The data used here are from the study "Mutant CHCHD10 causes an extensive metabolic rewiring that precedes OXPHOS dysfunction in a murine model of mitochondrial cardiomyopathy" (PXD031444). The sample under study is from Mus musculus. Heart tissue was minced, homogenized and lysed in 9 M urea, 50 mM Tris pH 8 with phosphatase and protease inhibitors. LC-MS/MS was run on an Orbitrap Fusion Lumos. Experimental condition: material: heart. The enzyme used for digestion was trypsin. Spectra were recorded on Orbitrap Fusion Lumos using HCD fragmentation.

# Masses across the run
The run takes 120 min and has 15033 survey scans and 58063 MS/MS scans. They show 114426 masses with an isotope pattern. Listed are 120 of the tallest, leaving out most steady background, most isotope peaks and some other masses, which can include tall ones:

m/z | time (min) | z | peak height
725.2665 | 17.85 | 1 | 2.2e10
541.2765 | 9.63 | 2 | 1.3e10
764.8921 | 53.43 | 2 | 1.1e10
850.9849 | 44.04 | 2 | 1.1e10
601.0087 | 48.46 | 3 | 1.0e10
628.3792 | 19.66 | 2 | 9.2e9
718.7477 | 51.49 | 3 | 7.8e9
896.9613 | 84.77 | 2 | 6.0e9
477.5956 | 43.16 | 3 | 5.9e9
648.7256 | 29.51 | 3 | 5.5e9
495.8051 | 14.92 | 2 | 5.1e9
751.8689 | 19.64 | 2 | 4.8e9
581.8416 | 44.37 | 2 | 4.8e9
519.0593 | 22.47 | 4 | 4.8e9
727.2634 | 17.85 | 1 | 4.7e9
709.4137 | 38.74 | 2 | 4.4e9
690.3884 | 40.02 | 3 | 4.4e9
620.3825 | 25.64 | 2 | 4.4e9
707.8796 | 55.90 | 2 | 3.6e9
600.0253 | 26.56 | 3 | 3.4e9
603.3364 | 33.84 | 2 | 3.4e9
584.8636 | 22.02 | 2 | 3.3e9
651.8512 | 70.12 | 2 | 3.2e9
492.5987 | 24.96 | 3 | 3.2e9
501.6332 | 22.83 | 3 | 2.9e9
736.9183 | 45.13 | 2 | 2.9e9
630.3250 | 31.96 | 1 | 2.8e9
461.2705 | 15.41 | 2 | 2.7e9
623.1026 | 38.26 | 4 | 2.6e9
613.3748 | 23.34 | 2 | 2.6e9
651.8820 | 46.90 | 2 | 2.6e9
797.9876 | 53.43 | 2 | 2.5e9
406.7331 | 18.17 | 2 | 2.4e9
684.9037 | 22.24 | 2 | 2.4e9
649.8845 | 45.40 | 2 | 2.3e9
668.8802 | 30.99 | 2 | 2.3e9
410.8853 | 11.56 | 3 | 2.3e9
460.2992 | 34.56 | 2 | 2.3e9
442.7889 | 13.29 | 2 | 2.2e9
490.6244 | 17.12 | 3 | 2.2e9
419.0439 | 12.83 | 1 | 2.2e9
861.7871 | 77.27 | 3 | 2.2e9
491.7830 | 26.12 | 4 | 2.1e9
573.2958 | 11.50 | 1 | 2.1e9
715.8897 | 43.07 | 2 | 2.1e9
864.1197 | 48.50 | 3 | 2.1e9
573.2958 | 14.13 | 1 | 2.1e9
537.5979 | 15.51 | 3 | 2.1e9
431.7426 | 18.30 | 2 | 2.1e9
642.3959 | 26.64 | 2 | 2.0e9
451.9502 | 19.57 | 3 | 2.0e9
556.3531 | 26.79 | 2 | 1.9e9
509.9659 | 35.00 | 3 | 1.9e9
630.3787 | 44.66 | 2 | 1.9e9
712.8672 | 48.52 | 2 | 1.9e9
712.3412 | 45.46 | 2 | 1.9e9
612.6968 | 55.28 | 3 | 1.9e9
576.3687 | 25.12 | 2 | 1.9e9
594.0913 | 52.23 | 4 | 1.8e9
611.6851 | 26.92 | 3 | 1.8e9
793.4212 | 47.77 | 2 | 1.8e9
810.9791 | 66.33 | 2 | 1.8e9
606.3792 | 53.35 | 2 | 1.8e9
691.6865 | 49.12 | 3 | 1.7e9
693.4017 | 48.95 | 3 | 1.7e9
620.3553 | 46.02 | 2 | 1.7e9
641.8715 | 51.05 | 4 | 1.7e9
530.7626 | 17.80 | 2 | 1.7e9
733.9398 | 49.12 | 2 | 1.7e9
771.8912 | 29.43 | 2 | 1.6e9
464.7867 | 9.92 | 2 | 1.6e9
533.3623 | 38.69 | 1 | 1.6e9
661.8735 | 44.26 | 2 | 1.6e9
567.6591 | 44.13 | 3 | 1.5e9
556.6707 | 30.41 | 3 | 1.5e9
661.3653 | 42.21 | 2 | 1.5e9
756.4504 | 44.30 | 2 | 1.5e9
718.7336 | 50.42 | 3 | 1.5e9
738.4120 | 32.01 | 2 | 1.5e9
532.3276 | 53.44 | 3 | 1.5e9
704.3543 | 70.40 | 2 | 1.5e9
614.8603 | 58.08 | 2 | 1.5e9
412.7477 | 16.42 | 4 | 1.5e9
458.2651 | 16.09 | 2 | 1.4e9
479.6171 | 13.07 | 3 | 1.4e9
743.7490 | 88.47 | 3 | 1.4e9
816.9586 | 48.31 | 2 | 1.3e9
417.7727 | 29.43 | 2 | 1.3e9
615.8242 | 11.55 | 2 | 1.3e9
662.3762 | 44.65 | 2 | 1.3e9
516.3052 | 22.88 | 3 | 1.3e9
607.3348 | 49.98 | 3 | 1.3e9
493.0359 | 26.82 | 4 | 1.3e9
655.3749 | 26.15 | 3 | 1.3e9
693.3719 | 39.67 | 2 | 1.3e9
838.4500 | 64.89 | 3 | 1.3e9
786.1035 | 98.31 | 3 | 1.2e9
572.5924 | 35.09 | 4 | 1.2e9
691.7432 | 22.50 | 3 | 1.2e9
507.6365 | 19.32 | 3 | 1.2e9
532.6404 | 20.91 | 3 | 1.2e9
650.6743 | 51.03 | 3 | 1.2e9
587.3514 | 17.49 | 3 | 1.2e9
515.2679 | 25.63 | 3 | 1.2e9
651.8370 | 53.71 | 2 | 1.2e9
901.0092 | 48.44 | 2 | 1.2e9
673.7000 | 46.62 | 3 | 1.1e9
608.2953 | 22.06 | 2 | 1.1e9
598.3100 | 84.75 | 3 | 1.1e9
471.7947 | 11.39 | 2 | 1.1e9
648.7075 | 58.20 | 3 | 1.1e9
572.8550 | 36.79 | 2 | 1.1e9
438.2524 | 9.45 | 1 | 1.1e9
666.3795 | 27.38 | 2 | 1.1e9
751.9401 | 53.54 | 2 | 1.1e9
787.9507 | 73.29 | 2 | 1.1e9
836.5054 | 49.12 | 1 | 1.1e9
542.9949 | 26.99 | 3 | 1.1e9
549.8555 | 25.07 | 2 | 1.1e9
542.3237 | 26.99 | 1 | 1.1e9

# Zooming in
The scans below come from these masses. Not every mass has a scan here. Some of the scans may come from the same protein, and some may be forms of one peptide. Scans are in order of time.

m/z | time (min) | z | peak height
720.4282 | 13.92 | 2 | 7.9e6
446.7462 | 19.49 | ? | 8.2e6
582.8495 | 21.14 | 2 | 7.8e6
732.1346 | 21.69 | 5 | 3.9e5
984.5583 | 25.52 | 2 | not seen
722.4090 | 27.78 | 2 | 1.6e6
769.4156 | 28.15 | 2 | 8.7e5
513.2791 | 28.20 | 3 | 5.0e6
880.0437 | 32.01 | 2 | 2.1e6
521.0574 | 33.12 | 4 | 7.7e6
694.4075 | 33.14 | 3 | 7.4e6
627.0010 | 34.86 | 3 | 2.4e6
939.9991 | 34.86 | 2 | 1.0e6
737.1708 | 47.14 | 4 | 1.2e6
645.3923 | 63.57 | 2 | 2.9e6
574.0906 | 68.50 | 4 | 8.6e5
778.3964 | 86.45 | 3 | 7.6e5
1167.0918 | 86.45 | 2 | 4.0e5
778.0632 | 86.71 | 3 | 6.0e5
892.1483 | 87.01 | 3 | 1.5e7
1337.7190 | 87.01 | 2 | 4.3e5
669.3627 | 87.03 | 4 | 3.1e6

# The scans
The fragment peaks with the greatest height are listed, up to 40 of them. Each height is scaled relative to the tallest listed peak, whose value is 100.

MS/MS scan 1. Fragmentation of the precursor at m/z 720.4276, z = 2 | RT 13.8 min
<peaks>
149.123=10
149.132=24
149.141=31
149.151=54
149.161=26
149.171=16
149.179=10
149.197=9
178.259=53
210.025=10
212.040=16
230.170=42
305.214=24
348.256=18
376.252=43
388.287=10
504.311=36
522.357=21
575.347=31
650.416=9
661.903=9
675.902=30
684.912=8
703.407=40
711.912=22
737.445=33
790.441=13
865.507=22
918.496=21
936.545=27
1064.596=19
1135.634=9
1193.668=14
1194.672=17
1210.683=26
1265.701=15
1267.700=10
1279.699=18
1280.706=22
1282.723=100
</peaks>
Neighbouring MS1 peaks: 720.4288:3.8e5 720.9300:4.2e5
Candidate: (+304.21)-AQAREEK(+304.21), 75%; else other, 25%
Source protein: Moesin (Msn, P26041) (or a close relative), if the peptide is right
Matched peaks:
305.21 tag ion
348.26 a(1)
376.25 b(1)
504.31 b(2)
575.35 b(3)
711.91 prec-17(2+)
865.51 y(4)
936.55 y(5)
1064.60 y(6)

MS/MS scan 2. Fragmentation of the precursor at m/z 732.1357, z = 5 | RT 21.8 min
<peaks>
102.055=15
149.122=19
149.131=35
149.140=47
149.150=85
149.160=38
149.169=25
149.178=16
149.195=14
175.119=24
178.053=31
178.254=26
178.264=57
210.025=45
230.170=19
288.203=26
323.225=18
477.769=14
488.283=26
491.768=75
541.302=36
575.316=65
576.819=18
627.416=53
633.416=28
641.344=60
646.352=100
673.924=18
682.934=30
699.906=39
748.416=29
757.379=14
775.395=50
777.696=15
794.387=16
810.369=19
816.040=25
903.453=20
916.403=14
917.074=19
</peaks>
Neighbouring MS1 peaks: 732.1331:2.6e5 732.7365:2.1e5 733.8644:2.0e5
Candidate: (+304.21)-TAM(+15.99)STPHVAEPAENEHDEQDENGAEASAELR as its M+1 isotope, 70%; else (+304.21)-TAM(+15.99)STPHVAEPAENEHDEQDEN(+0.98)GAEASAELR, 5%; else other, 25%
The 1 Da shift has two readings: isotope or deamidation.
Source protein: Moesin (Msn, P26041), if the peptide is right
Matched peaks under the best match:
102.06 imm(E)
175.12 y(1)
288.20 y(2)
488.28 y(4)
575.32 y(5)
646.35 y(6)
748.42 b(5)-64
757.38 b(12)(2+)
775.40 y(7)
903.45 y(9)
916.40 y(25)(3+)

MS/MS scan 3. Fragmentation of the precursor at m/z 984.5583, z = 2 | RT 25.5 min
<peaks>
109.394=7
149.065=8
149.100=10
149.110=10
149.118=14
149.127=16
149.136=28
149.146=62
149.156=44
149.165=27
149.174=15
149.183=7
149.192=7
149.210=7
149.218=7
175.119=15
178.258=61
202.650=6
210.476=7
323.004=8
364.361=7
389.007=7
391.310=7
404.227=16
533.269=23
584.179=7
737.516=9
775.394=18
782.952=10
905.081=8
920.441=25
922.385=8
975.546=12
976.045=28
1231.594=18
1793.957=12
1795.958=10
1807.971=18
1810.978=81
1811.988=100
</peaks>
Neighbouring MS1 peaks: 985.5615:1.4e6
Candidate: (+304.21)-K(+304.21)AQQELEEQTR, 99%
Source protein: Moesin (Msn, P26041)
Matched peaks:
175.12 y(1)
404.23 y(3)
533.27 y(4)
737.52 b(1)
775.39 y(6)
782.95 b(8)(2+)
975.55 prec-18(2+)
976.05 prec-17(2+)
1231.59 y(10)

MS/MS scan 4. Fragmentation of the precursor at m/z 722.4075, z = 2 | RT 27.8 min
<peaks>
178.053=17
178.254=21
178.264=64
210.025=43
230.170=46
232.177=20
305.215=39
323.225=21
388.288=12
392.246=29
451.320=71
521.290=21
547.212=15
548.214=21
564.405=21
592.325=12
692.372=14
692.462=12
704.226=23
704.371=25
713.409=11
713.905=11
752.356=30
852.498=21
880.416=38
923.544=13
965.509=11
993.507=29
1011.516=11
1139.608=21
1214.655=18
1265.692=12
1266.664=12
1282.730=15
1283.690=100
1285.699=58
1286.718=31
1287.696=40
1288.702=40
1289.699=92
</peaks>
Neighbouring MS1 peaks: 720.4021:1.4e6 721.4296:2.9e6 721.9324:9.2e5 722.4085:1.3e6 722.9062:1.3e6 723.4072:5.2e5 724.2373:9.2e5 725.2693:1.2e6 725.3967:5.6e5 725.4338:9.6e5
Candidate: (+304.21)-SEAC(+57.02)QLK(+304.21), 99%
Source protein: Trafficking kinesin-binding protein 1 (Trak1, Q6PD31)
Matched peaks:
305.22 tag ion
392.25 b(1)
451.32 y(1)
521.29 b(2)
564.41 y(2)
592.33 b(3)
692.46 y(3)
713.41 prec-18(2+)
713.91 prec-17(2+)
752.36 b(4)
852.50 y(4)
880.42 b(5)
965.51 a(6)
993.51 b(6)

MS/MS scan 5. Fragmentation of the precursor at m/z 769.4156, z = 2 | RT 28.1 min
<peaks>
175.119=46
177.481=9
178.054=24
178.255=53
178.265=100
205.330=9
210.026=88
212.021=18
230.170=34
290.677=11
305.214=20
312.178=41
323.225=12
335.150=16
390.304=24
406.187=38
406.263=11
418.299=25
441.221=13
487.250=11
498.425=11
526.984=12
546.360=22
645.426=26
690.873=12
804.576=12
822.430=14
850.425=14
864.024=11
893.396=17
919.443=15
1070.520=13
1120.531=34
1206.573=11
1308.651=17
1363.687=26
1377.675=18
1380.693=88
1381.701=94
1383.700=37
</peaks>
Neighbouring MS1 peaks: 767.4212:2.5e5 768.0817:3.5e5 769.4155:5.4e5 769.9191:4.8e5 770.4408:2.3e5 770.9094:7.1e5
Candidate: (+304.21)-IQVWHEEHR, 99%
Source protein: Moesin (Msn, P26041)
Matched peaks:
175.12 y(1)
305.21 tag ion
312.18 y(2)
390.30 a(1)
418.30 b(1)
441.22 y(3)
546.36 b(2)
645.43 b(3)
893.40 y(6)
1120.53 y(8)

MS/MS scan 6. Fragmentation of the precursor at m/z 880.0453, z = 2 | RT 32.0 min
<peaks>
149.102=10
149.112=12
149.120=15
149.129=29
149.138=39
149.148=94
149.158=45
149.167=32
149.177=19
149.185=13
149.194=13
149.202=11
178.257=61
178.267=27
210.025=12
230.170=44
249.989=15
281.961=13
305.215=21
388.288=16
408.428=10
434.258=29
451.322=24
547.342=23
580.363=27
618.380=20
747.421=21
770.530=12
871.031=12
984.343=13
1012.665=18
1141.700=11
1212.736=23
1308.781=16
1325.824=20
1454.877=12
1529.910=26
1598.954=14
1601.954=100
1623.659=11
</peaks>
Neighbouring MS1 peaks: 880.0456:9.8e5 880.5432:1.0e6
Candidate: (+304.21)-ELAEK(+304.21)EK(+304.21), 50%; else (+304.21)-EIAEK(+304.21)EK(+304.21), 50%
Mass alone cannot separate the I and L versions.
Source protein: Moesin (Msn, P26041) (or a close relative)
Matched peaks under the best match:
305.22 tag ion
434.26 b(1)
451.32 y(1)
547.34 b(2)
580.36 y(2)
618.38 b(3)
747.42 b(4)
871.03 prec-18(2+)
1012.67 y(3)
1141.70 y(4)
1212.74 y(5)
1308.78 b(6)
1325.82 y(6)

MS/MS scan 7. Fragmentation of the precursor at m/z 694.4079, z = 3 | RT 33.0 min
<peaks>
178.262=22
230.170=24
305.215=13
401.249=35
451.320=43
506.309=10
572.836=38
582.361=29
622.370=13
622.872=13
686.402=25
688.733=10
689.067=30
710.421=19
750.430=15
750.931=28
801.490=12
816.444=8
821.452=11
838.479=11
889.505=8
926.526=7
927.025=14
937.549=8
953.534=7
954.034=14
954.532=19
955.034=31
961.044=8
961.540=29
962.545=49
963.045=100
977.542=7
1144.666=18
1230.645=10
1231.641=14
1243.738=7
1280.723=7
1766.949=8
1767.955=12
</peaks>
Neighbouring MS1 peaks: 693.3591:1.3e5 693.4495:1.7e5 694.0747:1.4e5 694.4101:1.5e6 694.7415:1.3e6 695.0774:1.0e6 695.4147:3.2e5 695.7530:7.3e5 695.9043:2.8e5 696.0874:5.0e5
Candidate: RK(+304.21)PDTIEVQQMK(+304.21), 99%
Source protein: Moesin (Msn, P26041) (or a close relative)
Matched peaks:
305.22 tag ion
401.25 b(4)(2+)
451.32 y(1)
572.84 b(7)(2+)
582.36 y(2)
622.37 b(8)(2+)
622.87 b(8)(2+) 13C
686.40 b(9)(2+)
688.73 prec-17(3+)
710.42 y(3)
750.43 b(10)(2+)
801.49 b(4)
821.45 y(4)-17
838.48 y(4)
937.55 y(5)
1144.67 b(7)
1243.74 b(8)
1280.72 y(8)

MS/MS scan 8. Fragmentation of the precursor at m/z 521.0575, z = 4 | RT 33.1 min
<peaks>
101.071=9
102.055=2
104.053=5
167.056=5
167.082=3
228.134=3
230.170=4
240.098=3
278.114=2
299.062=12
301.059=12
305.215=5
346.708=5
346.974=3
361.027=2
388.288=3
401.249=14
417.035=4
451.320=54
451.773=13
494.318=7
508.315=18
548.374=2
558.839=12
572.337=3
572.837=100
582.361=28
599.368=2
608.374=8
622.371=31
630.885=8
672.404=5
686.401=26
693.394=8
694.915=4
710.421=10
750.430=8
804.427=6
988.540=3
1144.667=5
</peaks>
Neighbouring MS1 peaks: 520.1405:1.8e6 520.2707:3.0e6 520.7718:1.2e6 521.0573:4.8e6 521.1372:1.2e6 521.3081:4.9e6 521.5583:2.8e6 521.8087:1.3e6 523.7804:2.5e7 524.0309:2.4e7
Same neutral mass as scan 7, in a different charge state and at about the same time. The peaks in common include that scan's b(7), b(7)(2+), b(8)(2+), b(9)(2+), b(10)(2+), y(1), y(2) and y(3).
Candidate: RK(+304.21)PDTIEVQQMK(+304.21), 99%
Source protein: Moesin (Msn, P26041) (or a close relative)
Matched peaks:
101.07 imm(Q)
102.06 imm(E)
104.05 imm(M)
228.13 int. VQ
305.22 tag ion
401.25 b(4)(2+)
451.32 y(1)
451.77 b(5)(2+)
508.32 b(6)(2+)
572.84 b(7)(2+)
582.36 y(2)
622.37 b(8)(2+)
686.40 b(9)(2+)
693.39 y(3)-17
710.42 y(3)
750.43 b(10)(2+)
1144.67 b(7)

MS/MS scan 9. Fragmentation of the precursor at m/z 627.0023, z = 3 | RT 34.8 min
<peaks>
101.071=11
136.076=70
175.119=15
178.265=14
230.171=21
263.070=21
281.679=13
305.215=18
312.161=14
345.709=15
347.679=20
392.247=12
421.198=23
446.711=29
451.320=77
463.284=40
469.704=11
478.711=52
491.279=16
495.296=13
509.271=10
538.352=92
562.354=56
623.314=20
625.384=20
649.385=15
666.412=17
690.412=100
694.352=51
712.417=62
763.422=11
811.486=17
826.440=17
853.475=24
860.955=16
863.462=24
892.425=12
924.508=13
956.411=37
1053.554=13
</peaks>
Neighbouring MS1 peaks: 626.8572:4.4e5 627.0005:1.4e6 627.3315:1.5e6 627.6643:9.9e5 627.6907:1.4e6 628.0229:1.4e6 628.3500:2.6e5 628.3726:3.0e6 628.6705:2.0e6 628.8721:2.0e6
Candidate: (+304.21)-SAVQYAEC(+57.02)QSK(+304.21), 99%
Source protein: Beta-mannosidase (Manba, Q8K2I4)
Matched peaks:
101.07 imm(Q)
136.08 imm(Y)
305.22 tag ion
392.25 b(1)
451.32 y(1)
463.28 b(2)
538.35 y(2)
562.35 b(3)
649.39 y(3)-17
666.41 y(3)
690.41 b(4)
826.44 y(4)
853.48 b(5)
924.51 b(6)
1053.55 b(7)
Probably mixed in: (+304.21)-GM(+15.99)GGAM(+15.99)DLVSSSK(+304.21), 3+, precursor 627.33. Ions: b(2) 509.27, b(4) 623.31, y(3) 625.38, b(5) 694.35, y(4) 712.42, y(5) 811.49, b(7) 956.41

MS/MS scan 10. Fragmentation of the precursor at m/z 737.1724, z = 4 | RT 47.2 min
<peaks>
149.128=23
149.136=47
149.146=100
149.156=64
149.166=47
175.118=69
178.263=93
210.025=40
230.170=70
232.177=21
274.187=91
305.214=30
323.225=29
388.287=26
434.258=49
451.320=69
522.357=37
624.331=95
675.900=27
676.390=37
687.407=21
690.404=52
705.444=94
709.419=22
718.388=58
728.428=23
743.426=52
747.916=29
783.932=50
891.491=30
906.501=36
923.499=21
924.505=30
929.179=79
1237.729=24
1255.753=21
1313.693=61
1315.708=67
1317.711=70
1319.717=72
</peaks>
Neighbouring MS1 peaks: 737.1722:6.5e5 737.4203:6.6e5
Candidate: (+304.21)-EIENQK(+304.21)TDAASK(+304.21)PFAEVR, 99%
Source protein: Peptidyl-prolyl cis-trans isomerase G (Ppig, A2AR02)
Matched peaks:
175.12 y(1)
274.19 y(2)
305.21 tag ion
434.26 b(1)
675.90 b(6)(2+)
676.39 b(3)
690.40 y(10)(2+)
718.39 y(6)
743.43 b(12)(3+)
747.92 y(11)(2+)
783.93 b(8)(2+)
891.49 b(16)(3+)
924.51 b(17)(3+)
1237.73 y(8)

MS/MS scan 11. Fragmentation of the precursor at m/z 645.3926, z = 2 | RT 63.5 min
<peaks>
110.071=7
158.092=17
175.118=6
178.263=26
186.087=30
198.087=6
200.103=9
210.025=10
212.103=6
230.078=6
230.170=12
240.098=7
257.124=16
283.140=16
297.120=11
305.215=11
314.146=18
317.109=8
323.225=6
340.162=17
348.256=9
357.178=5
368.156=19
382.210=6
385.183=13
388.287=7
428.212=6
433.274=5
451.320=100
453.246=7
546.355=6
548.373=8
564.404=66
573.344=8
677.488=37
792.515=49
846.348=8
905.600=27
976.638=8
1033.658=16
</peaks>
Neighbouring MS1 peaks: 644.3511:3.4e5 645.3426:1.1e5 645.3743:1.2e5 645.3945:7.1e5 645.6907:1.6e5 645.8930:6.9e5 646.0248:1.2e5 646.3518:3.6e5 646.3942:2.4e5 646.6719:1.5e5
Candidate: NAAGALDLLK(+304.21), 99%
Source protein: Transcription elongation factor A protein 1 (Tcea1, P10711)
Matched peaks:
158.09 a(2)
186.09 b(2)
200.10 int. AAG
240.10 b(3)-17
257.12 b(3)
297.12 b(4)-17
305.22 tag ion
314.15 b(4)
357.18 int. GALD
368.16 b(5)-17
385.18 b(5)
451.32 y(1)
564.40 y(2)
677.49 y(3)
792.52 y(4)
905.60 y(5)
976.64 y(6)
1033.66 y(7)

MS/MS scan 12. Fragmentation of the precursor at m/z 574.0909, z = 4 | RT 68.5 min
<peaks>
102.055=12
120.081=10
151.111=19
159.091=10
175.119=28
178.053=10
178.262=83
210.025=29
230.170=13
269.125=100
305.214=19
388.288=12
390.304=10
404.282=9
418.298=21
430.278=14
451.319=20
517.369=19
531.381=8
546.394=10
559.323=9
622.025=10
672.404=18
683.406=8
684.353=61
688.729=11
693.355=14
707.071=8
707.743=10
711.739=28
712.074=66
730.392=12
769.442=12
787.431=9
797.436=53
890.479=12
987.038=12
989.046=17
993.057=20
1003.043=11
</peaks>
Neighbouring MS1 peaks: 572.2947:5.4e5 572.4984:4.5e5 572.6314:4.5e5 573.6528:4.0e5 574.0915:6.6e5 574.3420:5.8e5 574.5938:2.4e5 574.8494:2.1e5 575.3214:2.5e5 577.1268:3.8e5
Candidate: (+304.21)-LLEEK(+304.21)ERDLELAAR, 99%
Source protein: Trafficking kinesin-binding protein 1 (Trak1, Q6PD31)
Matched peaks:
102.06 imm(E)
175.12 y(1)
305.21 tag ion
390.30 a(1)
418.30 b(1)
430.28 y(4)
531.38 b(2)
559.32 y(5)
622.03 b(10)(3+)
672.40 y(6)
683.41 b(12)(3+)
787.43 y(7)

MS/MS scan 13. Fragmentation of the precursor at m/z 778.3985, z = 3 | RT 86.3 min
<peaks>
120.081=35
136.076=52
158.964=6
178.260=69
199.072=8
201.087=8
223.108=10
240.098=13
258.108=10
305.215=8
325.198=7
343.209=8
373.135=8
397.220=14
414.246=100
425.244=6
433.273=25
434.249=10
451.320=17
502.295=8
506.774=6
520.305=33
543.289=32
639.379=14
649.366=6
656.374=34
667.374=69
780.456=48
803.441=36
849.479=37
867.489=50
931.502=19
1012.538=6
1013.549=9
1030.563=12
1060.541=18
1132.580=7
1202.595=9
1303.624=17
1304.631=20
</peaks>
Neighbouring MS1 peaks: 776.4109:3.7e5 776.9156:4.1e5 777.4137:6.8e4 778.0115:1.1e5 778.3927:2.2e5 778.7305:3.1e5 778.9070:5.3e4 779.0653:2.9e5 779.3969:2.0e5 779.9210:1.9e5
Candidate: (+304.21)-QSFLSYN(+0.98)GAEQFLEPARA, 90%
Source protein: ATP-binding cassette sub-family B member 10, mitochondrial (Abcb10, Q9JI39)
Matched peaks:
120.08 imm(F)
136.08 imm(Y)
201.09 int. AE
240.10 int. EQ-18
258.11 int. EQ
305.22 tag ion
325.20 int. PAR
373.14 int. N(+0.98)GAE
397.22 y(4)-17
414.25 y(4)
433.27 b(1)
502.30 b(2)-18
520.31 b(2)
543.29 y(5)
639.38 a(3)
649.37 b(3)-18
656.37 y(6)
667.37 b(3)
780.46 b(4)
803.44 y(7)
849.48 b(5)-18
867.49 b(5)
931.50 y(8)
1012.54 b(6)-18
1030.56 b(6)
1060.54 y(9)
1202.60 b(8)
1303.62 y(12)
1304.63 y(12) 13C

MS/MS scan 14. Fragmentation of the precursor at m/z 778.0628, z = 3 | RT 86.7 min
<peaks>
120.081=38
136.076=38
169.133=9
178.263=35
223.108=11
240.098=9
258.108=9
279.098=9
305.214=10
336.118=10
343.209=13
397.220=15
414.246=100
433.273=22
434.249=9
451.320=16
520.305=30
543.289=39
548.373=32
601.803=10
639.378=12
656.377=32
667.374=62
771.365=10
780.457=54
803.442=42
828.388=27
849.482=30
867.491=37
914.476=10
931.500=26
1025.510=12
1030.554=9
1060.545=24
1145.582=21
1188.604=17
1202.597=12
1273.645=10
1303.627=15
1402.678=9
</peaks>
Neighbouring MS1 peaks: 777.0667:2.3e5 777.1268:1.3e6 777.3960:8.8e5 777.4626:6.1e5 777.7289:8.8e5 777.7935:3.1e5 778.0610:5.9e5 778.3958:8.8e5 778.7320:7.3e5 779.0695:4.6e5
Against scan 13, this peptide measures about 1.01 Da lighter. Shared peaks include that scan's b(5), b(6), y(4), y(5), y(6), y(7), y(8) and y(9).
Candidate: (+304.21)-QSFLSYNGAEQFLEPARA, 90%
Source protein: ATP-binding cassette sub-family B member 10, mitochondrial (Abcb10, Q9JI39)
Matched peaks:
120.08 imm(F)
136.08 imm(Y)
240.10 int. EQ-18
258.11 int. EQ
305.21 tag ion
397.22 y(4)-17
414.25 y(4)
433.27 b(1)
520.31 b(2)
543.29 y(5)
639.38 a(3)
656.38 y(6)
667.37 b(3)
780.46 b(4)
803.44 y(7)
849.48 b(5)-18
867.49 b(5)
914.48 y(8)-17
931.50 y(8)
1030.55 b(6)
1060.55 y(9)
1188.60 y(11)

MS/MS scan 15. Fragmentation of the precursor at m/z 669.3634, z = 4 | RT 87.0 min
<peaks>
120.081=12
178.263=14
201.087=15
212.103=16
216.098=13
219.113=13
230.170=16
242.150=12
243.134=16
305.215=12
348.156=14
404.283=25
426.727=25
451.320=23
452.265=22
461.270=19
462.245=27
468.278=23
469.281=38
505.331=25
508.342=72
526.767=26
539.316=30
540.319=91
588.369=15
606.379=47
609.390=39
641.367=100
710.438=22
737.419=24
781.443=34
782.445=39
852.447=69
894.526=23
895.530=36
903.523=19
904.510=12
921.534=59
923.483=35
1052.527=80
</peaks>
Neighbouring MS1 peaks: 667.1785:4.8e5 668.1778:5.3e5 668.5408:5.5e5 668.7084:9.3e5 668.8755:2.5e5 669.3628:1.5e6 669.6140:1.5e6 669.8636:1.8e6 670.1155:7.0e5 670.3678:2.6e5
Candidate: (+304.21)-VTTMDAELEFAIQPNTTGK(+304.21), 99%
Source protein: Moesin (Msn, P26041) (or a close relative)
Matched peaks:
120.08 imm(F)
201.09 int. AE
212.10 int. PN
216.10 int. NT
219.11 int. FA
242.15 int. IQ
243.13 int. EL
305.22 tag ion
348.16 int. EFA
404.28 b(1)
451.32 y(1)
452.27 y(6)-18(2+)
461.27 y(6)(2+)
505.33 b(2)
508.34 y(2)
588.37 b(3)-18
606.38 b(3)
609.39 y(3)
710.44 y(4)
737.42 b(4)
852.45 b(5)
903.52 y(6)-18
904.51 y(6)-17
921.53 y(6)
923.48 b(6)
1052.53 b(7)

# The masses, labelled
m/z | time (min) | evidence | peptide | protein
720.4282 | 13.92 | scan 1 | (+304.21)-AQAREEK(+304.21) (uncertain) | Msn (or a close relative), if the peptide is right
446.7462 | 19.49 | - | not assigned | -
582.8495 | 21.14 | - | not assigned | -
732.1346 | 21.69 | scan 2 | (+304.21)-TAM(+15.99)STPHVAEPAENEHDEQDENGAEASAELR as its M+1 isotope (uncertain) | Msn, if the peptide is right
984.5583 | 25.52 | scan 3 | (+304.21)-K(+304.21)AQQELEEQTR | Msn
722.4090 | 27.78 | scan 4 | (+304.21)-SEAC(+57.02)QLK(+304.21) | Trak1
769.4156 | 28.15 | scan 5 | (+304.21)-IQVWHEEHR | Msn
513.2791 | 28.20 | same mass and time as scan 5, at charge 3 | (+304.21)-IQVWHEEHR | Msn
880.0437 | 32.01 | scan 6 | (+304.21)-ELAEK(+304.21)EK(+304.21) (I or L uncertain) | Msn (or a close relative)
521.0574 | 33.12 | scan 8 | RK(+304.21)PDTIEVQQMK(+304.21) | Msn (or a close relative)
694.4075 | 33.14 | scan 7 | RK(+304.21)PDTIEVQQMK(+304.21) | Msn (or a close relative)
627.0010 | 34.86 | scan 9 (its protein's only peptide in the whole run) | (+304.21)-SAVQYAEC(+57.02)QSK(+304.21) | Manba (rests on one peptide)
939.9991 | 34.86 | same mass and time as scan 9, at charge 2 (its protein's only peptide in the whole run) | (+304.21)-SAVQYAEC(+57.02)QSK(+304.21) | Manba (rests on one peptide)
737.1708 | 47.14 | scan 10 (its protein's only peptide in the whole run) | (+304.21)-EIENQK(+304.21)TDAASK(+304.21)PFAEVR | Ppig (rests on one peptide)
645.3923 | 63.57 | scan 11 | NAAGALDLLK(+304.21) | Tcea1
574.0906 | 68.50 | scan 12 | (+304.21)-LLEEK(+304.21)ERDLELAAR | Trak1
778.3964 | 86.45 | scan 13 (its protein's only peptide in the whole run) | (+304.21)-QSFLSYN(+0.98)GAEQFLEPARA | Abcb10 (rests on one peptide)
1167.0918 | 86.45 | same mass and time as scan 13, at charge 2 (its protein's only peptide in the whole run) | (+304.21)-QSFLSYN(+0.98)GAEQFLEPARA | Abcb10 (rests on one peptide)
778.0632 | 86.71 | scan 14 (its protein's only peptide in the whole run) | (+304.21)-QSFLSYNGAEQFLEPARA | Abcb10 (rests on one peptide)
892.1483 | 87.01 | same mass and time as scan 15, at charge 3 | (+304.21)-VTTMDAELEFAIQPNTTGK(+304.21) | Msn (or a close relative)
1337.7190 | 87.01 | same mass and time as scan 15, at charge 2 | (+304.21)-VTTMDAELEFAIQPNTTGK(+304.21) | Msn (or a close relative)
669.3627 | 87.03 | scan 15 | (+304.21)-VTTMDAELEFAIQPNTTGK(+304.21) | Msn (or a close relative)

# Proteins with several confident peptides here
- Scans 3, 5, 6, 7, 8 and 15: 5 peptides of Moesin (Msn, P26041). These scans cover residues 9-27, 172-180, 295-306, 331-337 and 360-370 of its 577 residues. 3 of the peptides could also come from a close relative. Scans 1 and 2 may belong here too.
- Scans 4 and 12: 2 peptides of Trafficking kinesin-binding protein 1 (Trak1, Q6PD31). These scans cover residues 117-130 and 228-234 of its 939 residues.